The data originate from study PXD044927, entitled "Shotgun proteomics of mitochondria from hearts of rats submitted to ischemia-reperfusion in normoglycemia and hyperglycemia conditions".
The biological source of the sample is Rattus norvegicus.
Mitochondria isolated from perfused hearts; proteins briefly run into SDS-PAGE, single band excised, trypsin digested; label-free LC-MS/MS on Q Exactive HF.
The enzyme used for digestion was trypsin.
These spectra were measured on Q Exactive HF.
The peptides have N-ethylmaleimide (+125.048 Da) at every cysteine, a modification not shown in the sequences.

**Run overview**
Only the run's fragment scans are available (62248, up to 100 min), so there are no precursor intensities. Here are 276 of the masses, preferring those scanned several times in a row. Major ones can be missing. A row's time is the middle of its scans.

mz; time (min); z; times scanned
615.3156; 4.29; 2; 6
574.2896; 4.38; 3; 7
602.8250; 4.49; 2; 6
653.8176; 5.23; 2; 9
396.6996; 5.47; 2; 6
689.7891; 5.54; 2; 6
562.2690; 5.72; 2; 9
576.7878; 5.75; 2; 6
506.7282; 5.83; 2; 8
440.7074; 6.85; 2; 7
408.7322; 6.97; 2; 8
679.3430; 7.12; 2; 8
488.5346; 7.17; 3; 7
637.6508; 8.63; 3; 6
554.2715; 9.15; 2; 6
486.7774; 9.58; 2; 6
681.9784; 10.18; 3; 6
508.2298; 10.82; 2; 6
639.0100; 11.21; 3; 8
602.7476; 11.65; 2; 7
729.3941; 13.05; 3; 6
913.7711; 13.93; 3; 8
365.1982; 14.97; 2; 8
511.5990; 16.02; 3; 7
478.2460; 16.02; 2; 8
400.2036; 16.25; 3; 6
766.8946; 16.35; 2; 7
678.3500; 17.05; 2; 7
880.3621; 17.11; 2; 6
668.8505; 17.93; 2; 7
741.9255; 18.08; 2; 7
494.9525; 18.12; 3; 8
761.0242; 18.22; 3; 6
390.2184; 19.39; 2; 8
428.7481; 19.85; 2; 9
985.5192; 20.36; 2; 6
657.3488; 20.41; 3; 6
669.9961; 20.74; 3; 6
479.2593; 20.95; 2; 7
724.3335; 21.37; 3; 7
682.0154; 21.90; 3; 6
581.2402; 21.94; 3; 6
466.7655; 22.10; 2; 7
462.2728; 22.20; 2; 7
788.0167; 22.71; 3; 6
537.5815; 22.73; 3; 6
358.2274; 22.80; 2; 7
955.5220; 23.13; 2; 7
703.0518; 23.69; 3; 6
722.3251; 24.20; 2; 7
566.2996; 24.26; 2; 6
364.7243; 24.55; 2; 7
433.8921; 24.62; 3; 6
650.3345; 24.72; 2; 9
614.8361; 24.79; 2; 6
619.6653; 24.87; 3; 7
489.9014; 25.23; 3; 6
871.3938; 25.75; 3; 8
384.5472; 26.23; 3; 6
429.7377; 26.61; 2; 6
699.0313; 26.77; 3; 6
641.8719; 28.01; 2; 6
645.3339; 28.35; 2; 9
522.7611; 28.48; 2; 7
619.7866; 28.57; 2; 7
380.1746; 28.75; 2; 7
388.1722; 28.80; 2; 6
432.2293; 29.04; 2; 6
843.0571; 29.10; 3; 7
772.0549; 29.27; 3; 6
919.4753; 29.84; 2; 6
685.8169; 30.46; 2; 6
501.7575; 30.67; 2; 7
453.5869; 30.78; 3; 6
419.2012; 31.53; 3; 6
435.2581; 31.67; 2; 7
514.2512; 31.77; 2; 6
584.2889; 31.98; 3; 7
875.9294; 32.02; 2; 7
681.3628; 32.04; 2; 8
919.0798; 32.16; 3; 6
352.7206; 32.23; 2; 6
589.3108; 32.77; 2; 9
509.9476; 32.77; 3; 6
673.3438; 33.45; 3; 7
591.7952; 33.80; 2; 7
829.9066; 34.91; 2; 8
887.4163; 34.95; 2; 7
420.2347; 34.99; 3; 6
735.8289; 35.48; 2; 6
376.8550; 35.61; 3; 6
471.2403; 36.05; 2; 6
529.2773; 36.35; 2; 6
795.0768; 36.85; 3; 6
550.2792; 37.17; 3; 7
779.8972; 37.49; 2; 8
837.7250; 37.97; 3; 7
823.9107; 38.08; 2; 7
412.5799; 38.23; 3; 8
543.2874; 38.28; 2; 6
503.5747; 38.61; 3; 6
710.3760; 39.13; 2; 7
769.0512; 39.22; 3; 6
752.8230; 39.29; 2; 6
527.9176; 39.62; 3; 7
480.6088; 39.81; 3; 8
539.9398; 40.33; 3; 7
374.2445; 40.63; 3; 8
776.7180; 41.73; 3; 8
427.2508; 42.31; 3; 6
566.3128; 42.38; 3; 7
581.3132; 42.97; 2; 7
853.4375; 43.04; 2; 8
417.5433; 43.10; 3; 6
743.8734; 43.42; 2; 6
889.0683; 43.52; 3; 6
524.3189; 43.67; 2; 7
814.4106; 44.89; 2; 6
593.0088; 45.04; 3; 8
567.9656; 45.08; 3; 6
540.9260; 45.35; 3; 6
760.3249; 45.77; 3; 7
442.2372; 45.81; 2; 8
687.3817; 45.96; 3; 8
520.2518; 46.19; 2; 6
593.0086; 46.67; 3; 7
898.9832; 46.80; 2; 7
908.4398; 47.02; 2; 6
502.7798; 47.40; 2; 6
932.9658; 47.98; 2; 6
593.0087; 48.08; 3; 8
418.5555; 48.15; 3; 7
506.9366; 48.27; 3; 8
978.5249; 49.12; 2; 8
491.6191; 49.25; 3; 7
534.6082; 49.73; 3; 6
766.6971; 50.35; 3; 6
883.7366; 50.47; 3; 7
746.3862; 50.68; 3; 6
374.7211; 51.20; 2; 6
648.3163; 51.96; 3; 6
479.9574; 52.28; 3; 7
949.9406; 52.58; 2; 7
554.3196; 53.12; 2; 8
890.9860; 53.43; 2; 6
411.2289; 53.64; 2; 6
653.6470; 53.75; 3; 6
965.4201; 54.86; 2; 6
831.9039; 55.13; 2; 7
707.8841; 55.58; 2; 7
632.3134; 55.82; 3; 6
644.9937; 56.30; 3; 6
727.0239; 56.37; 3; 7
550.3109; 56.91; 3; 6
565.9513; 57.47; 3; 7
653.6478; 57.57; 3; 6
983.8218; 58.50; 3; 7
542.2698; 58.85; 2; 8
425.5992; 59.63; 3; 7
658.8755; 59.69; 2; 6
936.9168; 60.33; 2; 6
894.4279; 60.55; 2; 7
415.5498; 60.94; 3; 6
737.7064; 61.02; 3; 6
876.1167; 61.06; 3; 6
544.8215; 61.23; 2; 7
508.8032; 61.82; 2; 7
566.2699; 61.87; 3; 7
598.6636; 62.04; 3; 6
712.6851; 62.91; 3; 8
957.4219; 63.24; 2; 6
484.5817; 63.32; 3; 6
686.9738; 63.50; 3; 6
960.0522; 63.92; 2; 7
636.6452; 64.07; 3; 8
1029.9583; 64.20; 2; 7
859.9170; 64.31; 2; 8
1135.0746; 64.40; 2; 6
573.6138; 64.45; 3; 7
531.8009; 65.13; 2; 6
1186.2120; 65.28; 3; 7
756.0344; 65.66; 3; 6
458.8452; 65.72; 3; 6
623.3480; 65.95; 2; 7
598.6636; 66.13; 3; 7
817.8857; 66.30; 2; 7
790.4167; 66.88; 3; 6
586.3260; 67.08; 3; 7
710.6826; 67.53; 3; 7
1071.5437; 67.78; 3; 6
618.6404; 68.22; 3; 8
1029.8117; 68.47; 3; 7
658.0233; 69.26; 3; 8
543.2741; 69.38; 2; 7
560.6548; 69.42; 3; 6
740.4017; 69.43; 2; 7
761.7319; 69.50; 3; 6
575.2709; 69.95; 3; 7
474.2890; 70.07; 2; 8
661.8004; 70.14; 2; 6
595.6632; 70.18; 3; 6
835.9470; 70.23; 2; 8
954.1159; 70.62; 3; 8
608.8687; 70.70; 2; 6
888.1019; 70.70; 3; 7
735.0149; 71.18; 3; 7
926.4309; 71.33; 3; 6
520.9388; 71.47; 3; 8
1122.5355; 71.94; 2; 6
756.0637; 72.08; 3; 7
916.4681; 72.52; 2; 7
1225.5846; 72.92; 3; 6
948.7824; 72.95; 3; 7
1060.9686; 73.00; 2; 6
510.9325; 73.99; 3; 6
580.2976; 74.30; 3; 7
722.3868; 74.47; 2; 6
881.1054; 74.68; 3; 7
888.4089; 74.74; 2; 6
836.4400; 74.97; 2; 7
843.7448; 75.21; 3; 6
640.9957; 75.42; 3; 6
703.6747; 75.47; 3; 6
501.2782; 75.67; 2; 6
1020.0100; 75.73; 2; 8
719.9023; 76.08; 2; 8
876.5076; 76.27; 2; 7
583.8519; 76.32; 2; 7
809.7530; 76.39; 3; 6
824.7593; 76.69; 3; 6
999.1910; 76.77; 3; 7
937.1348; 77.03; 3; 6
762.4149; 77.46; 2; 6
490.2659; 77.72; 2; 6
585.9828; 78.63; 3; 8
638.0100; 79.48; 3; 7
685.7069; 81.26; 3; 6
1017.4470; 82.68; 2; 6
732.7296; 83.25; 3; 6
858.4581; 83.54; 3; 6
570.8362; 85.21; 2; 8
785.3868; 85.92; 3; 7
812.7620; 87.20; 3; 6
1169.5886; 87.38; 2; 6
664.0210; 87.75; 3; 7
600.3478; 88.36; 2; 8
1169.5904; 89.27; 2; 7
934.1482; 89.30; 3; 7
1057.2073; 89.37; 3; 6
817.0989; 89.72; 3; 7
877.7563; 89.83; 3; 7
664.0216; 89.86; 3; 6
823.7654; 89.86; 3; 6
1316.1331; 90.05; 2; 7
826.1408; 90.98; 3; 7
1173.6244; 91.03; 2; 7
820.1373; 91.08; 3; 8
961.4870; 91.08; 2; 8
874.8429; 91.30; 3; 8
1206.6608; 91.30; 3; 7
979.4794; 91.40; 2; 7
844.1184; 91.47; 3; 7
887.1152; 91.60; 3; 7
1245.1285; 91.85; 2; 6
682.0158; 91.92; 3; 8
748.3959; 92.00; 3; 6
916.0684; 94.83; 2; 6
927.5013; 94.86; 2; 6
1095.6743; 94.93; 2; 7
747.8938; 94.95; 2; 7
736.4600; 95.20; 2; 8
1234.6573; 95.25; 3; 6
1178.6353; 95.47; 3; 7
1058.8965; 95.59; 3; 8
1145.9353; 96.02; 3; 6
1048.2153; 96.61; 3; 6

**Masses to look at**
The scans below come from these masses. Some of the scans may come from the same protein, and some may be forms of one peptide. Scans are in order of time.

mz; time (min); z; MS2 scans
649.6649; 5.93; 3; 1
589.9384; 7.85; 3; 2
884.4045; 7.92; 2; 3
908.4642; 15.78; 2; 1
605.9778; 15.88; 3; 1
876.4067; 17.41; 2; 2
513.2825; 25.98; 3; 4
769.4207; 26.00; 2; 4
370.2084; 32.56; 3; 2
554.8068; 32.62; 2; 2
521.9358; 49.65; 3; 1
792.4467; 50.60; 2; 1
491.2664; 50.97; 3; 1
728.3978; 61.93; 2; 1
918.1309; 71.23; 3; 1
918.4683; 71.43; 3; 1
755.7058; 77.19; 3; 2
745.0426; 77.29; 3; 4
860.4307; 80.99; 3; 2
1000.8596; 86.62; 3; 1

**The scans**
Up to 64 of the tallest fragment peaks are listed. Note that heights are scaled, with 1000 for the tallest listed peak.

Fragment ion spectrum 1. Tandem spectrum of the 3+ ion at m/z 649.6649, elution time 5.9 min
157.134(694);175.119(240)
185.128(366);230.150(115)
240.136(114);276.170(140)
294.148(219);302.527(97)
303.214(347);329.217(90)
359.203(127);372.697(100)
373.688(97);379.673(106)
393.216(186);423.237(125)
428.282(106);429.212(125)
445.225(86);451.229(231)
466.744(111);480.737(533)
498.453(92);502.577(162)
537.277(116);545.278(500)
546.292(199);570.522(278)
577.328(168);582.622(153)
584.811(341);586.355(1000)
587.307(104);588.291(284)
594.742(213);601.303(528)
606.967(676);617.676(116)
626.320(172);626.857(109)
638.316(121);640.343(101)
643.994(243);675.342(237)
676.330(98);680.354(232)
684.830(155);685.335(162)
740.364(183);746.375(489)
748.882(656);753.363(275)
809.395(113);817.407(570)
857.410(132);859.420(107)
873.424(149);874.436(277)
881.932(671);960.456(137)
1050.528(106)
ID: ALEHHRSEIQAEQDRK
Confidence: 0.99
Source protein: MICOS complex subunit Mic60 (Immt, Q3KR86)
Matched peaks: 157.134 -> a(2), 881.932 -> y(14)^2, 748.882 -> y(12)^2, 817.407 -> y(13)^2, 480.737 -> b(8)^2, 601.303 -> b(10)^2, 545.278 -> y(13)^3, 746.375 -> y(6), 185.128 -> b(2), 303.214 -> y(2), 588.291 -> b(5), 874.436 -> y(7), 643.994 -> precursor-NH3^3, 675.342 -> y(5), 680.354 -> y(11)^2, 451.229 -> b(4), 546.292 -> y(4), 740.364 -> y(12)-NH3^2, 873.424 -> y(14)-NH3^2, 960.456 -> b(8), 857.410 -> y(7)-NH3, 429.212 -> y(7)-NH3^2, 423.237 -> a(4), 537.277 -> b(9)^2, 372.697 -> b(6)^2, 373.688 -> y(6)^2

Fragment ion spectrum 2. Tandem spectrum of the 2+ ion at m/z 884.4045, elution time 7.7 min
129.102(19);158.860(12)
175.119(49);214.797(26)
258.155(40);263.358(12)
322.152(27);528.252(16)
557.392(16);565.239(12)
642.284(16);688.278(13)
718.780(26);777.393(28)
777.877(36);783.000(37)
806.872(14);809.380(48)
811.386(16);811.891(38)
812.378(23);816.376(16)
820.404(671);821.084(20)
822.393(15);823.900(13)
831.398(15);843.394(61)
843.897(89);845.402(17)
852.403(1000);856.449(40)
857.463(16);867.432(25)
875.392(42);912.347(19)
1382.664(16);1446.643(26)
ID: KVEEVRDAM(ox)ENEM(ox)R
Confidence: 0.90
Source protein: MICOS complex subunit Mic60 (Immt, Q3KR86)
Matched peaks: 852.403 -> precursor-CH4SO^2, 175.119 -> y(1), 875.392 -> precursor-H2O^2, 856.449 -> b(7), 258.155 -> y(2)-CH4SO, 322.152 -> y(2), 1446.643 -> b(12), 912.347 -> y(7), 565.239 -> y(4)

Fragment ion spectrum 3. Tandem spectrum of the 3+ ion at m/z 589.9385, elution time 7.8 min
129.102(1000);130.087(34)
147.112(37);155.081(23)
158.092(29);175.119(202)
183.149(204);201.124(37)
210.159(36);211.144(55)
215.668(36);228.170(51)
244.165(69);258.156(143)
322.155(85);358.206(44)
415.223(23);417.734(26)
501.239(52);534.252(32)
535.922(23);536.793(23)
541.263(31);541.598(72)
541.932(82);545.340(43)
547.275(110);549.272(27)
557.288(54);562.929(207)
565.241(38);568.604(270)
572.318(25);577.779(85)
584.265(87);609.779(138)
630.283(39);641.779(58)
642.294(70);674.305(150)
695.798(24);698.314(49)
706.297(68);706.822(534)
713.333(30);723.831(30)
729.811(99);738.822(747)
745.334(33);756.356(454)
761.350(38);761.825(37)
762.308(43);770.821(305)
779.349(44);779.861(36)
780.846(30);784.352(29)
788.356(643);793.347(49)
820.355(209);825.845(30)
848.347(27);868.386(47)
The same neutral mass as scan 2, in a different charge state and at about the same time. Recurring here: that scan's y(1), y(2) and y(4).
ID: KVEEVRDAM(ox)ENEM(ox)R
Confidence: 0.99
Source protein: MICOS complex subunit Mic60 (Immt, Q3KR86)
Matched peaks: 738.822 -> y(12)-CH4SO^2, 788.356 -> y(13)-CH4SO^2, 770.821 -> y(12)^2, 568.604 -> precursor-CH4SO^3, 820.355 -> y(13)^2, 175.119 -> y(1), 674.305 -> y(11)-CH4SO^2, 258.156 -> y(2)-CH4SO, 609.779 -> y(10)-CH4SO^2, 584.265 -> precursor-NH3^3, 322.155 -> y(2), 706.297 -> y(11)^2, 641.779 -> y(10)^2, 211.144 -> b(2)-NH3, 501.239 -> y(4)-CH4SO, 228.170 -> b(2), 762.308 -> y(12)-NH3^2, 630.283 -> y(5)-CH4SO, 565.241 -> y(4), 761.825 -> y(12)-H2O^2, 210.159 -> b(2)-H2O, 723.831 -> b(12)^2, 158.092 -> y(1)-NH3

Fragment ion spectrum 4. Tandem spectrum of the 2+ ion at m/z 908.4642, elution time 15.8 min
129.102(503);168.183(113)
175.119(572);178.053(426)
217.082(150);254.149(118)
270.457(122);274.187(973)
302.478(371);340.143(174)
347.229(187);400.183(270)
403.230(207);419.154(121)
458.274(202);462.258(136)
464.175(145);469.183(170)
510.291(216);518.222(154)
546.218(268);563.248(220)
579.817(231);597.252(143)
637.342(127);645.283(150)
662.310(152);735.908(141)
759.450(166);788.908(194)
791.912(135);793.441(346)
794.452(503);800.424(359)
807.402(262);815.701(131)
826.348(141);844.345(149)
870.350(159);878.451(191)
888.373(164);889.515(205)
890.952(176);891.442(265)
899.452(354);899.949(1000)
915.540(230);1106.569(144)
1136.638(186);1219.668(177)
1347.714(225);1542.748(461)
ID: SEIQAEQDRKVEEVR
Confidence: 0.99
Source protein: MICOS complex subunit Mic60 (Immt, Q3KR86)
Matched peaks: 899.949 -> precursor-NH3^2, 274.187 -> y(2), 175.119 -> y(1), 1542.748 -> b(13), 800.424 -> y(13)^2, 899.452 -> precursor-H2O^2, 579.817 -> y(9)^2, 915.540 -> y(7), 403.230 -> y(3), 458.274 -> y(7)^2, 759.450 -> y(6), 217.082 -> b(2), 791.912 -> y(13)-NH3^2

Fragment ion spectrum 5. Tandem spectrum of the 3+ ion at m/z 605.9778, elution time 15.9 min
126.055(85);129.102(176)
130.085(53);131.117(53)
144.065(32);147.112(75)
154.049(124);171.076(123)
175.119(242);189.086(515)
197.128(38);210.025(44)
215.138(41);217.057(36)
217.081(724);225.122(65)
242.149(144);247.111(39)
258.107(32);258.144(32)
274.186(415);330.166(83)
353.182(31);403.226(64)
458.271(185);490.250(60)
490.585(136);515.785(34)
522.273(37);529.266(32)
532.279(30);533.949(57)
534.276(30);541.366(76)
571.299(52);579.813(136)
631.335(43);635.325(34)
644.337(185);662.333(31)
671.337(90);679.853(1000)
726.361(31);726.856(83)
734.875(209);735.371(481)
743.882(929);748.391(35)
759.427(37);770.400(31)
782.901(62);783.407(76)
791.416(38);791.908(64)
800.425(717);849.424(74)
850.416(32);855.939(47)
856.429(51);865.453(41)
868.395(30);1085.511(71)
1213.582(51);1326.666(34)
Same neutral mass as scan 4, at another charge and at about the same time. Shared peaks include that scan's b(2), y(1), y(2), y(3), y(7)^2, y(9)^2 and y(13)^2.
ID: SEIQAEQDRKVEEVR
Confidence: 0.99
Source protein: MICOS complex subunit Mic60 (Immt, Q3KR86)
Matched peaks: 679.853 -> y(11)^2, 743.882 -> y(12)^2, 217.081 -> b(2), 800.425 -> y(13)^2, 189.086 -> a(2), 735.371 -> y(12)-NH3^2, 274.186 -> y(2), 175.119 -> y(1), 734.875 -> y(12)-H2O^2, 458.271 -> y(7)^2, 644.337 -> y(10)^2, 242.149 -> internal-IQ, 579.813 -> y(9)^2, 671.337 -> y(11)-NH3^2, 330.166 -> b(3), 403.226 -> y(3), 791.908 -> y(13)-NH3^2, 533.949 -> y(13)^3, 571.299 -> y(9)-NH3^2, 856.429 -> y(14)-NH3^2, 855.939 -> y(14)-H2O^2, 631.335 -> y(5), 791.416 -> y(13)-H2O^2, 759.427 -> y(6), 635.325 -> y(10)-H2O^2, 515.785 -> y(8)^2, 258.107 -> internal-EQ, 529.266 -> b(5)

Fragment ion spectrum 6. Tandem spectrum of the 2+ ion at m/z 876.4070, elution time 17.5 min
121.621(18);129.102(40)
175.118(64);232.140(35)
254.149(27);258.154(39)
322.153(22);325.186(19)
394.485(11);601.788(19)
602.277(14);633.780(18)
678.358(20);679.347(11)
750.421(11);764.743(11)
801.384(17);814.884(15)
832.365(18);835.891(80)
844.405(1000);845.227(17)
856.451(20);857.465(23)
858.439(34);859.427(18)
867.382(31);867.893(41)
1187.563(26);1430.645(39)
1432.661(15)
Against scan 3, the neutral mass is about 15.99 Da lighter. Shared peaks include scan 3's y(1) and y(2). Shifted by that mass, divided by the ion's charge: that scan's y(10)^2 to 633.780.
ID: KVEEVRDAMENEM(ox)R
Confidence: 0.90
Source protein: MICOS complex subunit Mic60 (Immt, Q3KR86)
Matched peaks: 844.405 -> precursor-CH4SO^2, 175.118 -> y(1), 867.893 -> precursor-NH3^2, 258.154 -> y(2)-CH4SO, 1430.645 -> b(12), 1187.563 -> b(10), 322.153 -> y(2), 856.451 -> b(7), 633.780 -> y(10)^2, 832.365 -> y(7)-CH4SO

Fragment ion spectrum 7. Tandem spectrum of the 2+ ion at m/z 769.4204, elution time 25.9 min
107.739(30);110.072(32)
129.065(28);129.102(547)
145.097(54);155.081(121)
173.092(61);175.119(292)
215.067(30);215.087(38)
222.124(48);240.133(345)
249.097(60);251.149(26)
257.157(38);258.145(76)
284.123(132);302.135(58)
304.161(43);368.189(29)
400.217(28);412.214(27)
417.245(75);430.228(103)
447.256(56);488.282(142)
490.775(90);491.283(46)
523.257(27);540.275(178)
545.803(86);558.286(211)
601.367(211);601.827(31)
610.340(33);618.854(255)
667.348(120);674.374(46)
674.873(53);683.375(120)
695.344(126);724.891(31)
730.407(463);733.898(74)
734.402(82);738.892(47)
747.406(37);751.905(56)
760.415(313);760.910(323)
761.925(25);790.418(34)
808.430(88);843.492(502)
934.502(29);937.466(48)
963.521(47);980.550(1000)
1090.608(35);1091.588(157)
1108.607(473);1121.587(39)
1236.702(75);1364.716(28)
ID: ATEKQHIELALER
Confidence: 0.99
Source protein: MICOS complex subunit Mic60 (Immt, Q3KR86)
Matched peaks: 980.550 -> y(8), 843.492 -> y(7), 1108.607 -> y(9), 730.407 -> y(6), 240.133 -> internal-EK-H2O, 760.910 -> precursor-NH3^2, 760.415 -> precursor-H2O^2, 175.119 -> y(1), 618.854 -> y(10)^2, 558.286 -> b(5), 601.367 -> y(5), 540.275 -> b(5)-H2O, 1091.588 -> y(9)-NH3, 488.282 -> y(4), 284.123 -> b(3)-H2O, 695.344 -> b(6), 155.081 -> b(2)-H2O, 667.348 -> a(6), 683.375 -> y(11)^2, 430.228 -> b(4), 490.775 -> y(8)^2, 808.430 -> b(7), 545.803 -> y(9)-H2O^2, 734.402 -> y(12)^2 M+1, 258.145 -> internal-EK, 1236.702 -> y(10), 417.245 -> y(3), 733.898 -> y(12)^2, 173.092 -> b(2), 302.135 -> b(3), 145.097 -> a(2), 674.873 -> y(11)-H2O^2 M+1, 937.466 -> b(8), 963.521 -> y(8)-NH3, 674.374 -> y(11)-H2O^2, 304.161 -> y(2), 1121.587 -> b(10), 1090.608 -> y(9)-H2O, 790.418 -> b(7)-H2O, 610.340 -> y(10)-NH3^2, 110.072 -> imm H, 724.891 -> y(12)-H2O^2, 400.217 -> y(3)-NH3, 523.257 -> internal-EKQH, 412.214 -> b(4)-H2O, 251.149 -> internal-HI

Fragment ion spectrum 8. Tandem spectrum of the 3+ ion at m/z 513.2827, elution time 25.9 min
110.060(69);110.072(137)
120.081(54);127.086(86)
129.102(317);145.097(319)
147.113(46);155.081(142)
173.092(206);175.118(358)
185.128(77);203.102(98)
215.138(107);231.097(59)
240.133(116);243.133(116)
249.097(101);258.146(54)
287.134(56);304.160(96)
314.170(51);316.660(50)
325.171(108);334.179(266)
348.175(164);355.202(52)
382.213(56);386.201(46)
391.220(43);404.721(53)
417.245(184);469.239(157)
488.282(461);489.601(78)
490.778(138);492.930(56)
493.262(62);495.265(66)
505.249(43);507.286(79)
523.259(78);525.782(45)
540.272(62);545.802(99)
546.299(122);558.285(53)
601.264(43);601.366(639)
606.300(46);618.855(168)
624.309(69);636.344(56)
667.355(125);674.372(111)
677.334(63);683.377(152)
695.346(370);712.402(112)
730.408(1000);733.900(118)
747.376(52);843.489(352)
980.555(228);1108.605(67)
Same neutral mass as scan 7, at another charge and at about the same time. The peaks in common include scan 7's y(6), y(7), y(8), y(8)^2, y(9), y(10)^2, y(11)^2 and y(12)^2.
ID: ATEKQHIELALER
Confidence: 0.99
Source protein: MICOS complex subunit Mic60 (Immt, Q3KR86)
Matched peaks: 730.408 -> y(6), 601.366 -> y(5), 488.282 -> y(4), 695.346 -> b(6), 175.118 -> y(1), 843.489 -> y(7), 145.097 -> a(2), 980.555 -> y(8), 173.092 -> b(2), 417.245 -> y(3), 618.855 -> y(10)^2, 348.175 -> b(6)^2, 469.239 -> b(8)^2, 683.377 -> y(11)^2, 155.081 -> b(2)-H2O, 490.778 -> y(8)^2, 110.072 -> imm H, 667.355 -> a(6), 546.299 -> y(9)-NH3^2, 733.900 -> y(12)^2, 240.133 -> internal-EK-H2O, 243.133 -> internal-IE, 712.402 -> y(6)-H2O, 674.372 -> y(11)-H2O^2, 215.138 -> internal-IE-CO, 545.802 -> y(9)-H2O^2, 203.102 -> internal-TE-CO, 304.160 -> y(2), 489.601 -> y(12)^3, 523.259 -> internal-EKQH, 185.128 -> internal-LA, 1108.605 -> y(9), 677.334 -> b(6)-H2O, 540.272 -> b(5)-H2O, 231.097 -> internal-TE, 287.134 -> y(2)-NH3, 258.146 -> internal-EK, 404.721 -> b(7)^2, 558.285 -> b(5), 314.170 -> internal-ELA, 386.201 -> internal-EKQ, 525.782 -> b(9)^2

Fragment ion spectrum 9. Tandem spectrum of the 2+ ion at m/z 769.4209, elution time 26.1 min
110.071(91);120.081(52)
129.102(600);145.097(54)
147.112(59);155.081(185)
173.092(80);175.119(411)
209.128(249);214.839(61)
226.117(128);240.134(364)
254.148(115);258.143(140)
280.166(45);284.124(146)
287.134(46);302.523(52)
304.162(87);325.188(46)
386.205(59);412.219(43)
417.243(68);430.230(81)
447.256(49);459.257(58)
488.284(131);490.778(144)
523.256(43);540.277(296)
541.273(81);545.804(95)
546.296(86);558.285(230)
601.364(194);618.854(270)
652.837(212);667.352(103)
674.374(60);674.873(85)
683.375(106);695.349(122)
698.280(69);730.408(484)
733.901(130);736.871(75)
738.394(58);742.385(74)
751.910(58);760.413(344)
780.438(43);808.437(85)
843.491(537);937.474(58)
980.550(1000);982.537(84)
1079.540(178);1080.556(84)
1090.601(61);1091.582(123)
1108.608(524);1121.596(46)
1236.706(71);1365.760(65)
The same neutral mass as scan 8, at another charge and at about the same time. Recurring here: that scan's y(6), y(7), y(8), y(8)^2, y(9), y(10)^2, y(11)^2 and y(12)^2.
ID: ATEKQHIELALER
Confidence: 0.99
Source protein: MICOS complex subunit Mic60 (Immt, Q3KR86)
Matched peaks: 980.550 -> y(8), 843.491 -> y(7), 1108.608 -> y(9), 730.408 -> y(6), 175.119 -> y(1), 240.134 -> internal-EK-H2O, 760.413 -> precursor-H2O^2, 540.277 -> b(5)-H2O, 618.854 -> y(10)^2, 558.285 -> b(5), 601.364 -> y(5), 155.081 -> b(2)-H2O, 284.124 -> b(3)-H2O, 490.778 -> y(8)^2, 258.143 -> internal-EK, 488.284 -> y(4), 733.901 -> y(12)^2, 1091.582 -> y(9)-NH3, 695.349 -> b(6), 683.375 -> y(11)^2, 667.352 -> a(6), 545.804 -> y(9)-H2O^2, 110.071 -> imm H, 304.162 -> y(2), 546.296 -> y(9)-NH3^2, 674.873 -> y(11)-H2O^2 M+1, 808.437 -> b(7), 430.230 -> b(4), 173.092 -> b(2), 1236.706 -> y(10), 417.243 -> y(3), 1365.760 -> y(11), 1090.601 -> y(9)-H2O, 674.374 -> y(11)-H2O^2, 386.205 -> internal-EKQ, 937.474 -> b(8), 145.097 -> a(2), 287.134 -> y(2)-NH3, 1121.596 -> b(10), 412.219 -> b(4)-H2O, 780.438 -> a(7)

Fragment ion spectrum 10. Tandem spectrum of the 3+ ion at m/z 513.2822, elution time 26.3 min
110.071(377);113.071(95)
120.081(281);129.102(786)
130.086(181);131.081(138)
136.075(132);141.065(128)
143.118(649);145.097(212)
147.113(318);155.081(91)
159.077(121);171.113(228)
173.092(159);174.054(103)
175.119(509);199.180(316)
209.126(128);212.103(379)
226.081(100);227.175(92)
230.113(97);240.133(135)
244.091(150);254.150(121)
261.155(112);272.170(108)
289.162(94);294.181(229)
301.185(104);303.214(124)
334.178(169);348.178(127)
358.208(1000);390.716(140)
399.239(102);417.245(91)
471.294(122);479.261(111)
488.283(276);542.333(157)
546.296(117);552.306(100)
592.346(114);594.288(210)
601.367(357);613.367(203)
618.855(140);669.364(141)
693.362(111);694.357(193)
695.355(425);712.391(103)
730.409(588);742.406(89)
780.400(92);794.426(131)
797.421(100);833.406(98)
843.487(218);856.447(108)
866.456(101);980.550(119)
Same neutral mass as scan 7, at another charge and at about the same time. Shared peaks include that scan's y(1), y(3), y(4), y(5), y(6), y(7), y(8) and y(10)^2.
ID: ATEKQHIELALER
Confidence: 0.99
Source protein: MICOS complex subunit Mic60 (Immt, Q3KR86)
Matched peaks: 730.409 -> y(6), 175.119 -> y(1), 110.071 -> imm H, 601.367 -> y(5), 488.283 -> y(4), 843.487 -> y(7), 145.097 -> a(2), 173.092 -> b(2), 618.855 -> y(10)^2, 209.126 -> y(3)^2, 348.178 -> b(6)^2, 980.550 -> y(8), 546.296 -> y(9)-NH3^2, 301.185 -> y(5)^2, 399.239 -> y(3)-H2O, 155.081 -> b(2)-H2O, 417.245 -> y(3)

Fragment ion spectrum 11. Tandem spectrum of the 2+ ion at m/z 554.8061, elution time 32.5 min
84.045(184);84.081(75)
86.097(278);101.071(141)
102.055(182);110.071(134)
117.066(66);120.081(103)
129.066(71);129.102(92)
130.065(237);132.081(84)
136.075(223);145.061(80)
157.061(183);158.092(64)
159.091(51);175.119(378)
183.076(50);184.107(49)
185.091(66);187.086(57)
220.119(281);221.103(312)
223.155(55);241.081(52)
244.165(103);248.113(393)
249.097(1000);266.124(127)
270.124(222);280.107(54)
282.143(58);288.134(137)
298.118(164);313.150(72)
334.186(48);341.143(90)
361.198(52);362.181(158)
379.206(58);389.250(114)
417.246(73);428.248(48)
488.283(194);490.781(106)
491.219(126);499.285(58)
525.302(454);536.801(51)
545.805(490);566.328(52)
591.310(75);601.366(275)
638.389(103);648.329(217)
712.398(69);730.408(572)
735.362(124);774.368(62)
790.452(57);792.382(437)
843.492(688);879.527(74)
Relative to scan 10, this peptide measures about 429.23 Da lighter. Recurring here: scan 10's y(1), y(3), y(4), y(5), y(6) and y(7).
ID: QHIELALER
Confidence: 0.90
Source protein: MICOS complex subunit Mic60 (Immt, Q3KR86)
Matched peaks: 249.097 -> b(2)-NH3, 843.492 -> y(7), 730.408 -> y(6), 545.805 -> precursor-H2O^2, 248.113 -> b(2)-H2O, 175.119 -> y(1), 86.097 -> imm L/I, 601.366 -> y(5), 488.283 -> y(4), 84.045 -> imm E-H2O, 102.055 -> imm E, 362.181 -> b(3)-NH3, 101.071 -> a(1), 110.071 -> imm H, 266.124 -> b(2), 490.781 -> y(8)^2, 417.246 -> y(3), 712.398 -> y(6)-H2O, 158.092 -> y(1)-NH3, 379.206 -> b(3), 361.198 -> b(3)-H2O
Likely co-fragmented peptide: EWGSGSDTLR (2+, m/z 554.26): 389.250 -> y(3), 591.310 -> y(5), 648.329 -> y(6), 735.362 -> y(7), 792.382 -> y(8)

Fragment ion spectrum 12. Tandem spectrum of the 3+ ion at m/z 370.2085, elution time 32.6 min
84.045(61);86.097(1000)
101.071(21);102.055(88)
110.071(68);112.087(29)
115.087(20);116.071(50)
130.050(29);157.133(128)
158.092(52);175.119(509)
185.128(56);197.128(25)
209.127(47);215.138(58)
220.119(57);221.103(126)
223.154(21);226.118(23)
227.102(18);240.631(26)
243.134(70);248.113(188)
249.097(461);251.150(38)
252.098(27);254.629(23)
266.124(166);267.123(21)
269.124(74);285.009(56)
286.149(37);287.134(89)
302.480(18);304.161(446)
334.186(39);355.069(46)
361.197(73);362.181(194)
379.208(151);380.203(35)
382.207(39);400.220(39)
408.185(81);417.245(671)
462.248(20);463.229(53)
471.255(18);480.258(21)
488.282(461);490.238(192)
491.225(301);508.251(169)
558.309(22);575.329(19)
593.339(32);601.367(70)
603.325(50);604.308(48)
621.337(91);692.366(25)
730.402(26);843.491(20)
Same neutral mass as scan 11, at another charge and at about the same time. Recurring here: that scan's b(2), b(3), y(1), y(3), y(4), y(5), y(6) and y(7).
ID: QHIELALER
Confidence: 0.99
Source protein: MICOS complex subunit Mic60 (Immt, Q3KR86)
Matched peaks: 86.097 -> imm L/I, 417.245 -> y(3), 175.119 -> y(1), 249.097 -> b(2)-NH3, 488.282 -> y(4), 304.161 -> y(2), 491.225 -> b(4)-NH3, 362.181 -> b(3)-NH3, 490.238 -> b(4)-H2O, 248.113 -> b(2)-H2O, 508.251 -> b(4), 266.124 -> b(2), 379.208 -> b(3), 157.133 -> internal-LA-CO, 621.337 -> b(5), 287.134 -> y(2)-NH3, 102.055 -> imm E, 361.197 -> b(3)-H2O, 601.367 -> y(5), 243.134 -> internal-IE, 110.071 -> imm H, 84.045 -> imm E-H2O, 215.138 -> internal-IE-CO, 185.128 -> internal-LA, 158.092 -> y(1)-NH3, 603.325 -> b(5)-H2O, 604.308 -> b(5)-NH3, 209.127 -> y(3)^2, 400.220 -> y(3)-NH3, 251.150 -> internal-HI, 286.149 -> y(2)-H2O, 593.339 -> a(5), 112.087 -> imm R-NH3, 730.402 -> y(6), 692.366 -> b(6), 254.629 -> b(4)^2, 101.071 -> a(1), 223.154 -> internal-HI-CO, 480.258 -> a(4), 843.491 -> y(7), 471.255 -> y(4)-NH3

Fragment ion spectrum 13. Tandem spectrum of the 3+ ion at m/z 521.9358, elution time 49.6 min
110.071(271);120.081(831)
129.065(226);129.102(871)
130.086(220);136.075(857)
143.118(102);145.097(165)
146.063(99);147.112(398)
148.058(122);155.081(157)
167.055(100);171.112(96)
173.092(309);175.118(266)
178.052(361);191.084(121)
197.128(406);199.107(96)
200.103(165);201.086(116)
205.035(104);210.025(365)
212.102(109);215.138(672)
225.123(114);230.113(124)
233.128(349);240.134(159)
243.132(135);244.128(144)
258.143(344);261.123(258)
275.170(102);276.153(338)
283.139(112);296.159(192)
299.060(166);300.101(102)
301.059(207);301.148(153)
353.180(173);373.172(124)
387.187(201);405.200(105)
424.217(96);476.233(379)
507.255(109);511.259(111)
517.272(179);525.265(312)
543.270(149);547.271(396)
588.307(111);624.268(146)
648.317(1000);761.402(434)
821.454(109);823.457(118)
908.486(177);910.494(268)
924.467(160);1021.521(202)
ID: EIAGATPYITAAEEK
Confidence: 0.99
Source protein: MICOS complex subunit Mic60 (Immt, Q3KR86)
Matched peaks: 648.317 -> y(6), 129.102 -> y(1)-H2O, 136.075 -> imm Y, 215.138 -> a(2), 761.402 -> y(7), 147.112 -> y(1), 547.271 -> y(5), 476.233 -> y(4), 233.128 -> internal-PY-CO, 258.143 -> y(2)-H2O, 276.153 -> y(2), 525.265 -> b(6)-H2O, 173.092 -> internal-AT, 261.123 -> internal-PY, 129.065 -> internal-AG, 130.086 -> y(1)-NH3, 1021.521 -> y(9), 387.187 -> y(3)-H2O, 296.159 -> b(3)-H2O, 353.180 -> b(4)-H2O, 145.097 -> internal-AT-CO, 200.103 -> internal-AGA, 924.467 -> y(8), 155.081 -> internal-AT-H2O, 301.148 -> internal-AGAT, 543.270 -> b(6), 244.128 -> internal-TAA, 243.132 -> b(2), 230.113 -> internal-GAT, 373.172 -> internal-TAAE, 201.086 -> internal-AE, 225.123 -> b(2)-H2O, 511.259 -> y(9)^2, 588.307 -> y(11)-H2O^2, 212.102 -> internal-GAT-H2O, 405.200 -> y(3), 199.107 -> internal-TP, 424.217 -> b(5)-H2O, 171.112 -> internal-TP-CO

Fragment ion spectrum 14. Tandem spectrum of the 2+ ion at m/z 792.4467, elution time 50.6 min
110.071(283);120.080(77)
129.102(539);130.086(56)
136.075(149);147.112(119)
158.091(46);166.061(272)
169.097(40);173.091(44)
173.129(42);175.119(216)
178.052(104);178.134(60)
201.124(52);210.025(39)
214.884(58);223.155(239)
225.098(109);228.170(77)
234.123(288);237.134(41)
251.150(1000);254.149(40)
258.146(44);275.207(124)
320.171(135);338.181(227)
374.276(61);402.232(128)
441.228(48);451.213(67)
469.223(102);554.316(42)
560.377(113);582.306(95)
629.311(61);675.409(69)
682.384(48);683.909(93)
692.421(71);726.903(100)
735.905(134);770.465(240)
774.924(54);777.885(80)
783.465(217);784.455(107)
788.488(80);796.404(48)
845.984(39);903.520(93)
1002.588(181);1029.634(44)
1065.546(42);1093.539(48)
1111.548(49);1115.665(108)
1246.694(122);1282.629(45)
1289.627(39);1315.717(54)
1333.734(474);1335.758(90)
ID: LHSMIVDLDSVVKK
Confidence: 0.99
Source protein: MICOS complex subunit Mic60 (Immt, Q3KR86)
Matched peaks: 251.150 -> b(2), 129.102 -> y(1)-H2O, 1333.734 -> y(12), 110.071 -> imm H, 770.465 -> y(7)-H2O, 223.155 -> a(2), 338.181 -> b(3), 1002.588 -> y(9), 320.171 -> b(3)-H2O, 735.905 -> y(13)^2, 275.207 -> y(2), 1246.694 -> y(11), 147.112 -> y(1), 560.377 -> y(5), 225.098 -> internal-HS, 1115.665 -> y(10), 469.223 -> b(4), 726.903 -> y(13)-H2O^2, 582.306 -> b(5), 903.520 -> y(8), 788.488 -> y(7), 228.170 -> internal-VK, 675.409 -> y(6), 451.213 -> b(4)-H2O, 374.276 -> y(3), 130.086 -> y(1)-NH3, 1315.717 -> y(12)-H2O, 1111.548 -> b(10), 1093.539 -> b(10)-H2O, 796.404 -> b(7), 441.228 -> a(4), 554.316 -> a(5)

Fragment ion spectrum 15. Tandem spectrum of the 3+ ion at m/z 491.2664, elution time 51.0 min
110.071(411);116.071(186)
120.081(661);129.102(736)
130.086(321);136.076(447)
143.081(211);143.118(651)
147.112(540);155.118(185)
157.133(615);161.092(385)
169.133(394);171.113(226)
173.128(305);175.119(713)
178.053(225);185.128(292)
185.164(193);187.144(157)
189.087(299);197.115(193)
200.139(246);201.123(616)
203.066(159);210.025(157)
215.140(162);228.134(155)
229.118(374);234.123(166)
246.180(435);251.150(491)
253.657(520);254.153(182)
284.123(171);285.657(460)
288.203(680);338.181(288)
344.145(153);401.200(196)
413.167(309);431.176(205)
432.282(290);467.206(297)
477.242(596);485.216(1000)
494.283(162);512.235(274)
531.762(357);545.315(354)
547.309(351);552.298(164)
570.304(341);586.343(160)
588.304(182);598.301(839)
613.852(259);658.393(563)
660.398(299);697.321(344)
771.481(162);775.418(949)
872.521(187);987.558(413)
Relative to scan 14, the neutral mass is about 112.10 Da lighter. Recurring here: that scan's b(2), b(3) and y(1).
ID: LHSM(ox)IVDLDSVVK
Confidence: 0.99
Source protein: MICOS complex subunit Mic60 (Immt, Q3KR86)
Matched peaks: 485.216 -> b(4), 775.418 -> y(7), 598.301 -> b(5), 129.102 -> y(1)-H2O, 147.112 -> y(1), 251.150 -> b(2), 246.180 -> y(2), 110.071 -> imm H, 547.309 -> y(5), 570.304 -> a(5), 130.086 -> y(1)-NH3, 173.128 -> y(3)^2, 660.398 -> y(6), 467.206 -> b(4)-H2O, 432.282 -> y(4), 338.181 -> b(3), 431.176 -> internal-DLDS, 401.200 -> internal-DSVV, 344.145 -> internal-DLD

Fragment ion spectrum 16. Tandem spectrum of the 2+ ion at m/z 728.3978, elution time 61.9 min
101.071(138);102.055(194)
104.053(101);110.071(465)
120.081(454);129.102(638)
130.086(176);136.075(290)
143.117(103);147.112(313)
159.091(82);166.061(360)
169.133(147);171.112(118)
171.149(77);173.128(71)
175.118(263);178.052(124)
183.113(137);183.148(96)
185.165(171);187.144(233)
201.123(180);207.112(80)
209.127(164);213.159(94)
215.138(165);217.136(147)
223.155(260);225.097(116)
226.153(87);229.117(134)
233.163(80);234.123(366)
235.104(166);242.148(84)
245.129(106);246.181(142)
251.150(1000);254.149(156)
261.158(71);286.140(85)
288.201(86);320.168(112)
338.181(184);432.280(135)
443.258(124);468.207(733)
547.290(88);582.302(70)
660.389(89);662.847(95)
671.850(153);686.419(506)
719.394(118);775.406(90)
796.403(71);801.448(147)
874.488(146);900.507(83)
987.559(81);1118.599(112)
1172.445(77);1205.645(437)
Compared with scan 15, the neutral mass is about 16.00 Da lighter. Shared peaks include that scan's b(2), b(3), y(1), y(2), y(4), y(6) and y(7). Shifted by that mass: scan 15's b(5) to 582.302.
ID: LHSMIVDLDSVVK
Confidence: 0.99
Source protein: MICOS complex subunit Mic60 (Immt, Q3KR86)
Matched peaks: 251.150 -> b(2), 129.102 -> y(1)-H2O, 110.071 -> imm H, 1205.645 -> y(11), 147.112 -> y(1), 223.155 -> a(2), 338.181 -> b(3), 130.086 -> y(1)-NH3, 671.850 -> y(12)^2, 874.488 -> y(8), 246.181 -> y(2), 432.280 -> y(4), 719.394 -> precursor-H2O^2, 1118.599 -> y(10), 320.168 -> b(3)-H2O, 104.053 -> imm M, 662.847 -> y(12)-H2O^2, 775.406 -> y(7), 660.389 -> y(6), 987.559 -> y(9), 796.403 -> b(7), 582.302 -> b(5)

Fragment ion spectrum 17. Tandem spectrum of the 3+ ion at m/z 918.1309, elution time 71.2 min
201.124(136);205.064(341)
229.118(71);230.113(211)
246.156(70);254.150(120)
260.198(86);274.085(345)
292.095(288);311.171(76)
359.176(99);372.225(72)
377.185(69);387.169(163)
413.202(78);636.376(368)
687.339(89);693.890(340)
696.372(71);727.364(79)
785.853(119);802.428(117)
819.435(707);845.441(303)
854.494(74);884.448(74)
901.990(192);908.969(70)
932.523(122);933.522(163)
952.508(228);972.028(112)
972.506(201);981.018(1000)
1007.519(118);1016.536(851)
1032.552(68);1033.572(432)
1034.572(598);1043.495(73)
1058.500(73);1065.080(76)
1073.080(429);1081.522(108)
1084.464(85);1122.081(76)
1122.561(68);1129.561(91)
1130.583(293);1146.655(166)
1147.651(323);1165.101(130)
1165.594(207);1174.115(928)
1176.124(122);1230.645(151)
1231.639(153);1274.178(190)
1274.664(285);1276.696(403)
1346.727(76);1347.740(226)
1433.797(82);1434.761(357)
ID: GM(ox)SISDLAGTLSTDDLNALIAHAHRR picked at isotope +1
Confidence: 0.90
Source protein: MICOS complex subunit Mic60 (Immt, Q3KR86)
Matched peaks: 981.018 -> y(18)^2, 1174.115 -> y(22)^2, 1016.536 -> y(19)^2, 1073.080 -> y(20)^2, 636.376 -> y(11)^2, 274.085 -> b(3)-H2O, 205.064 -> b(2), 693.890 -> y(12)^2, 845.441 -> y(15)^2, 1130.583 -> y(21)^2, 292.095 -> b(3), 952.508 -> y(17)^2, 230.113 -> internal-AGT, 1165.594 -> y(22)-NH3^2, 972.506 -> y(18)-NH3^2, 901.990 -> y(16)^2, 387.169 -> b(4)-H2O, 1230.645 -> y(23)^2, 201.124 -> internal-SI, 1165.101 -> y(22)-H2O^2, 727.364 -> b(8)-CH4SO, 1122.081 -> y(21)-NH3^2, 229.118 -> internal-DL

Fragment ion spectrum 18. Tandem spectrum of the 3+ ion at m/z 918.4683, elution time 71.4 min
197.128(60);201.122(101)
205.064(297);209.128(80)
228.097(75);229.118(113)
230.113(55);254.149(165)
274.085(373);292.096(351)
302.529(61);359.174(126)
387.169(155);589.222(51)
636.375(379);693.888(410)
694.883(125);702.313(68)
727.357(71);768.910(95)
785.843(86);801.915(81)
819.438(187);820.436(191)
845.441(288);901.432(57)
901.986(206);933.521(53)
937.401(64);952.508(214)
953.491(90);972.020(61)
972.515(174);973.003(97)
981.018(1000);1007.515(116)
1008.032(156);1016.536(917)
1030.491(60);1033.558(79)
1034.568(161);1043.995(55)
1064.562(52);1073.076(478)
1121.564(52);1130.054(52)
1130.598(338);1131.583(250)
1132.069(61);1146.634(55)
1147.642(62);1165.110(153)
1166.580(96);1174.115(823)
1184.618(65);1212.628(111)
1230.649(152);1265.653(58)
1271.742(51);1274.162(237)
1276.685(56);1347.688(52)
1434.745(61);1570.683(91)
ID: GM(ox)SISDLAGTLSTDDLNALIAHAHRR picked at isotope +2
Confidence: 0.99
Source protein: MICOS complex subunit Mic60 (Immt, Q3KR86)
Matched peaks: 981.018 -> y(18)^2, 1016.536 -> y(19)^2, 1174.115 -> y(22)^2, 1073.076 -> y(20)^2, 693.888 -> y(12)^2, 636.375 -> y(11)^2, 274.085 -> b(3)-H2O, 292.096 -> b(3), 1130.598 -> y(21)^2, 205.064 -> b(2), 845.441 -> y(15)^2, 1274.162 -> y(24)^2, 952.508 -> y(17)^2, 901.986 -> y(16)^2, 972.515 -> y(18)-H2O^2 M+1, 1008.032 -> y(19)-NH3^2, 387.169 -> b(4)-H2O, 1165.110 -> y(22)-H2O^2, 1230.649 -> y(23)^2, 229.118 -> internal-DL, 201.122 -> internal-SI, 228.097 -> b(3)-CH4SO, 727.357 -> b(8)-CH4SO, 702.313 -> b(7)-H2O, 972.020 -> y(18)-H2O^2, 1265.653 -> y(24)-NH3^2, 230.113 -> internal-AGT, 1347.688 -> y(25)^2, 1064.562 -> y(20)-NH3^2, 589.222 -> b(6)-H2O, 1271.742 -> y(11)

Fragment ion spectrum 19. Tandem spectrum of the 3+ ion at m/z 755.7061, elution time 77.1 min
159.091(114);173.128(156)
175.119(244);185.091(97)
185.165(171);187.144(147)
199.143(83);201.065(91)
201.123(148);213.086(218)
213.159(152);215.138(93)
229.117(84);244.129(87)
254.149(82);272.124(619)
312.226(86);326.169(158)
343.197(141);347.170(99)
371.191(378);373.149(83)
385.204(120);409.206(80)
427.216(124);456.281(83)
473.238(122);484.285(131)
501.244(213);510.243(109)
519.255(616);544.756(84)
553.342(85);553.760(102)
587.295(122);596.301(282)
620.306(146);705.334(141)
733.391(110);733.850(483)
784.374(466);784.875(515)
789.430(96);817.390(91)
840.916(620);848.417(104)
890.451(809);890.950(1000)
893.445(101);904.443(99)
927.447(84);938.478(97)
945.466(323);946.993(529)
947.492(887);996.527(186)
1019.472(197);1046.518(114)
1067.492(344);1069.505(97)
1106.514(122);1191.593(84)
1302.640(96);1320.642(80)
ID: DDFRKELDSITPDITPGW(diox)K
Confidence: 0.90
Source protein: MICOS complex subunit Mic60 (Immt, Q3KR86)
Matched peaks: 519.255 -> y(4), 945.466 -> y(8), 501.244 -> b(8)-H2O^2, 1019.472 -> b(8), 326.169 -> internal-PDI, 620.306 -> y(5), 427.216 -> internal-ITPD, 1106.514 -> b(9), 473.238 -> y(8)^2, 159.091 -> imm W, 1046.518 -> y(9), 733.391 -> y(6), 510.243 -> b(8)^2, 848.417 -> y(7), 553.760 -> b(9)^2, 347.170 -> y(2)-H2O, 904.443 -> b(7), 1302.640 -> b(11)-H2O, 544.756 -> b(9)-H2O^2, 373.149 -> internal-PGW(diox), 1320.642 -> b(11)

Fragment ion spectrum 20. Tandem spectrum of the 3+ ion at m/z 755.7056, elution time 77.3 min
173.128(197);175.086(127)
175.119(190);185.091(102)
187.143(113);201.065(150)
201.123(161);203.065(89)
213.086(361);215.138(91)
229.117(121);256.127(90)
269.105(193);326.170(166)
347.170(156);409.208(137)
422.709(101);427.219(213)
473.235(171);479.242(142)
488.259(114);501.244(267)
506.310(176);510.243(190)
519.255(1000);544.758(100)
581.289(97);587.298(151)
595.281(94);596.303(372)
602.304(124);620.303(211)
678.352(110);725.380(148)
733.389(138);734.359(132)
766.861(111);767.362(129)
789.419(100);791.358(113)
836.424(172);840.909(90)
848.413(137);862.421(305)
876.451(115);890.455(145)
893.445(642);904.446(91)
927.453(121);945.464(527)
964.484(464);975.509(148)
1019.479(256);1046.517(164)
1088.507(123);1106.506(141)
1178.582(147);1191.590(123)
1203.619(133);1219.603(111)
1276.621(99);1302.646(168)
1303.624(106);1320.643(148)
Same precursor as scan 19 and at about the same time. Recurring here: that scan's b(11), y(4), y(5), y(6), y(7), y(8), y(8)^2 and y(9).
ID: DDFRKELDSITPDITPGW(diox)K
Confidence: 0.90
Source protein: MICOS complex subunit Mic60 (Immt, Q3KR86)
Matched peaks: 519.255 -> y(4), 945.464 -> y(8), 501.244 -> b(8)-H2O^2, 1019.479 -> b(8), 427.219 -> internal-ITPD, 620.303 -> y(5), 510.243 -> b(8)^2, 473.235 -> y(8)^2, 1302.646 -> b(11)-H2O, 326.170 -> internal-PDI, 1046.517 -> y(9), 347.170 -> y(2)-H2O, 1320.643 -> b(11), 1106.506 -> b(9), 733.389 -> y(6), 848.413 -> y(7), 767.362 -> b(13)^2 M+1, 602.304 -> y(5)-H2O, 1191.590 -> a(10), 1088.507 -> b(9)-H2O, 927.453 -> y(8)-H2O, 876.451 -> a(7), 791.358 -> b(6), 766.861 -> b(13)^2, 1219.603 -> b(10), 1303.624 -> b(11)-NH3, 544.758 -> b(9)-H2O^2, 581.289 -> internal-PDITPG, 904.446 -> b(7), 256.127 -> internal-TPG, 203.065 -> a(2)

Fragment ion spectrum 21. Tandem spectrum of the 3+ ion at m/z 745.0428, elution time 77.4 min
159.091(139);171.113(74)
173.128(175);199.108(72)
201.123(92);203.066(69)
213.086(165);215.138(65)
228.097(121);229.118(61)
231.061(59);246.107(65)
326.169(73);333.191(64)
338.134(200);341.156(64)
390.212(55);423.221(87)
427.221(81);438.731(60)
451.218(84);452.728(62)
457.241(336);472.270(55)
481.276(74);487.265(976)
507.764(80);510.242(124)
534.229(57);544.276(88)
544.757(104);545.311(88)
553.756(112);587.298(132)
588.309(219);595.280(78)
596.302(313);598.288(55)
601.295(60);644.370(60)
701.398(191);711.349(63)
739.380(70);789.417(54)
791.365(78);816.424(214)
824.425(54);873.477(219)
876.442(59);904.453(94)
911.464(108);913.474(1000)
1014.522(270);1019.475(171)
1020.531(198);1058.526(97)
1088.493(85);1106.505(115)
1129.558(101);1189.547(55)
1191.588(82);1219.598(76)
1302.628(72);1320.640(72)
Compared with scan 20, the neutral mass is about 31.99 Da lighter. Recurring here: scan 20's b(6), b(7), b(8), b(8)^2, b(9), b(10) and b(11). Shifted by that mass: that scan's y(4) to 487.265, y(5) to 588.309, y(6) to 701.398, y(7) to 816.424, y(8) to 913.474.
ID: DDFRKELDSITPDITPGWK
Confidence: 0.99
Source protein: MICOS complex subunit Mic60 (Immt, Q3KR86)
Matched peaks: 913.474 -> y(8), 487.265 -> y(4), 457.241 -> y(8)^2, 1014.522 -> y(9), 588.309 -> y(5), 816.424 -> y(7), 701.398 -> y(6), 173.128 -> internal-SI-CO, 1019.475 -> b(8), 213.086 -> internal-PD, 159.091 -> imm W, 510.242 -> b(8)^2, 1106.505 -> b(9), 553.756 -> b(9)^2, 544.757 -> b(9)-H2O^2, 904.453 -> b(7), 201.123 -> internal-SI, 1088.493 -> b(9)-H2O, 1191.588 -> a(10), 507.764 -> y(9)^2, 791.365 -> b(6), 1219.598 -> b(10), 171.113 -> internal-TP-CO, 326.169 -> internal-PDI, 1302.628 -> b(11)-H2O, 1320.640 -> b(11), 199.108 -> internal-TP, 203.066 -> a(2), 215.138 -> internal-IT, 333.191 -> y(2), 452.728 -> b(7)^2, 229.118 -> internal-LD, 601.295 -> b(10)-H2O^2, 231.061 -> b(2), 534.229 -> b(4), 390.212 -> y(3)

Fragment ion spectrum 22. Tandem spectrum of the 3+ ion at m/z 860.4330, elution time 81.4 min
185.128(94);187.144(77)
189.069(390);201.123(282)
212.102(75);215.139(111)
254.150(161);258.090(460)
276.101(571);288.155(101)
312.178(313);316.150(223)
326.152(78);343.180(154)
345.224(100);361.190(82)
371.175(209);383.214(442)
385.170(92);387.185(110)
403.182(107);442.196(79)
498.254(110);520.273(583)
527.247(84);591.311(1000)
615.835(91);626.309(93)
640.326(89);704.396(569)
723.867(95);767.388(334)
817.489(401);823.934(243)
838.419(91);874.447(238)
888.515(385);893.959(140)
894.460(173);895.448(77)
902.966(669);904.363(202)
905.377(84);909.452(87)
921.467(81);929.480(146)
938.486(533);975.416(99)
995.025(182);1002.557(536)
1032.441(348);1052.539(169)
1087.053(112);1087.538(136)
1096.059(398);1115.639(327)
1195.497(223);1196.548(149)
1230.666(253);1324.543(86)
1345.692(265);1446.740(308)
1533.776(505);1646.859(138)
ID: GMSISDLAGTLSTDDLNALIAHAHR
Confidence: 0.99
Source protein: MICOS complex subunit Mic60 (Immt, Q3KR86)
Matched peaks: 591.311 -> y(5), 902.966 -> y(17)^2, 520.273 -> y(4), 276.101 -> b(3), 704.396 -> y(6), 1002.557 -> y(9), 938.486 -> y(18)^2, 1533.776 -> y(14), 258.090 -> b(3)-H2O, 383.214 -> y(3), 1096.059 -> y(21)^2, 189.069 -> b(2), 888.515 -> y(8), 767.388 -> y(14)^2, 1115.639 -> y(10), 312.178 -> y(2), 1446.740 -> y(13), 201.123 -> internal-SI, 1345.692 -> y(12), 1230.666 -> y(11), 823.934 -> y(15)^2, 874.447 -> y(16)^2, 316.150 -> internal-ISD, 371.175 -> b(4)-H2O, 995.025 -> y(19)^2, 894.460 -> y(17)-NH3^2, 1052.539 -> y(20)^2, 929.480 -> y(18)-H2O^2, 893.959 -> y(17)-H2O^2, 1646.859 -> y(15), 1087.538 -> y(21)-NH3^2, 1087.053 -> y(21)-H2O^2, 215.139 -> internal-TL, 387.185 -> internal-SDLA, 403.182 -> internal-SISD, 288.155 -> internal-SIS, 723.867 -> y(13)^2, 185.128 -> internal-LA, 615.835 -> y(11)^2, 187.144 -> internal-TL-CO

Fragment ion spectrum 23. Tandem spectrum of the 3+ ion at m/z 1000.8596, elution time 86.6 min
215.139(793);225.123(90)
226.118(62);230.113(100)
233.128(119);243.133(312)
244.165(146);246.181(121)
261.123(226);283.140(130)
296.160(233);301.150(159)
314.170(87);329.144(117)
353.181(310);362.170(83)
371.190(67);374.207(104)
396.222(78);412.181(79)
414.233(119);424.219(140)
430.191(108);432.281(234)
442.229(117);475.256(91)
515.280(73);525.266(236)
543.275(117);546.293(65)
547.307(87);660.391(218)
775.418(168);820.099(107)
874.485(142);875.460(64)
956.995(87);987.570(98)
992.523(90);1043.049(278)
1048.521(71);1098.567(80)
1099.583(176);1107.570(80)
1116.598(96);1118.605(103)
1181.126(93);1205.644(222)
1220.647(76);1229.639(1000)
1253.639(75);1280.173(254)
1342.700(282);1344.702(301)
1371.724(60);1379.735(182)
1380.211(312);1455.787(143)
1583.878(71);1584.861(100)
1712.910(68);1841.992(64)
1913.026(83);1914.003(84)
Against scan 13, this peptide measures about 1436.77 Da heavier. The peaks in common include scan 13's b(2) and b(6). Moved by the same mass, divided by the ion's charge: that scan's y(1) to 1583.878 (y(14) here), y(2) to 1712.910 (y(15) here), y(9)^2 to 1229.639 (y(22)^2 here).
ID: EIAGATPYITAAEEKLHSMIVDLDSVVK
Confidence: 0.99
Source protein: MICOS complex subunit Mic60 (Immt, Q3KR86)
Matched peaks: 1229.639 -> y(22)^2, 215.139 -> a(2), 243.133 -> b(2), 353.181 -> b(4)-H2O, 1342.700 -> y(12), 1043.049 -> y(19)^2, 1280.173 -> y(23)^2, 525.266 -> b(6)-H2O, 432.281 -> y(4), 296.160 -> b(3)-H2O, 261.123 -> internal-PY, 1205.644 -> y(11), 660.391 -> y(6), 1099.583 -> y(20)^2, 775.418 -> y(7), 301.150 -> internal-AGAT, 1455.787 -> y(13), 874.485 -> y(8), 424.219 -> b(5)-H2O, 246.181 -> y(2), 233.128 -> internal-PY-CO, 414.233 -> a(5), 543.275 -> b(6), 442.229 -> b(5), 374.207 -> internal-PYI, 1118.605 -> y(10), 230.113 -> internal-GAT, 987.570 -> y(9), 1181.126 -> y(21)^2, 475.256 -> internal-TPYI, 225.123 -> b(2)-H2O, 992.523 -> y(18)^2, 314.170 -> b(3), 956.995 -> y(17)^2, 547.307 -> y(5), 362.170 -> internal-TPY, 1220.647 -> y(22)-H2O^2, 515.280 -> a(6), 1583.878 -> y(14), 1712.910 -> y(15), 371.190 -> b(4), 546.293 -> internal-PYITA

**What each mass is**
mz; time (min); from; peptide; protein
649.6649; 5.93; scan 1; ALEHHRSEIQAEQDRK; Immt
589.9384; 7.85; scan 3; KVEEVRDAM(ox)ENEM(ox)R; Immt
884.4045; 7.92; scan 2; KVEEVRDAM(ox)ENEM(ox)R; Immt
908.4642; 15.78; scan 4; SEIQAEQDRKVEEVR; Immt
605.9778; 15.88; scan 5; SEIQAEQDRKVEEVR; Immt
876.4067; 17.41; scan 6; KVEEVRDAMENEM(ox)R; Immt
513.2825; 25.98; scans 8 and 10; ATEKQHIELALER; Immt
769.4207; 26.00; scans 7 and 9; ATEKQHIELALER; Immt
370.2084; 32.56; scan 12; QHIELALER; Immt
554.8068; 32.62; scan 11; QHIELALER; Immt
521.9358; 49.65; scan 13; EIAGATPYITAAEEK; Immt
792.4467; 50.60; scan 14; LHSMIVDLDSVVKK; Immt
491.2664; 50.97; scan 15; LHSM(ox)IVDLDSVVK; Immt
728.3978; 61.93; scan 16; LHSMIVDLDSVVK; Immt
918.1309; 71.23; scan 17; GM(ox)SISDLAGTLSTDDLNALIAHAHRR picked at isotope +1; Immt
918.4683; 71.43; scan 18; GM(ox)SISDLAGTLSTDDLNALIAHAHRR picked at isotope +2; Immt
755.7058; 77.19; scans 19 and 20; DDFRKELDSITPDITPGW(diox)K; Immt
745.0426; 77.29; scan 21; DDFRKELDSITPDITPGWK; Immt
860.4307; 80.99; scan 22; GMSISDLAGTLSTDDLNALIAHAHR; Immt
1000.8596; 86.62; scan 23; EIAGATPYITAAEEKLHSMIVDLDSVVK; Immt

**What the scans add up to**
- Scans 1, 2, 3, 4, 5, 6, 7, 8, 9, 10, 11, 12, 13, 14, 15, 16, 17, 18, 19, 20, 21, 22 and 23: 12 peptides of MICOS complex subunit Mic60 (Immt, Q3KR86). These scans cover residues 268-296, 319-363, 376-388 and 404-432 of its 609 residues.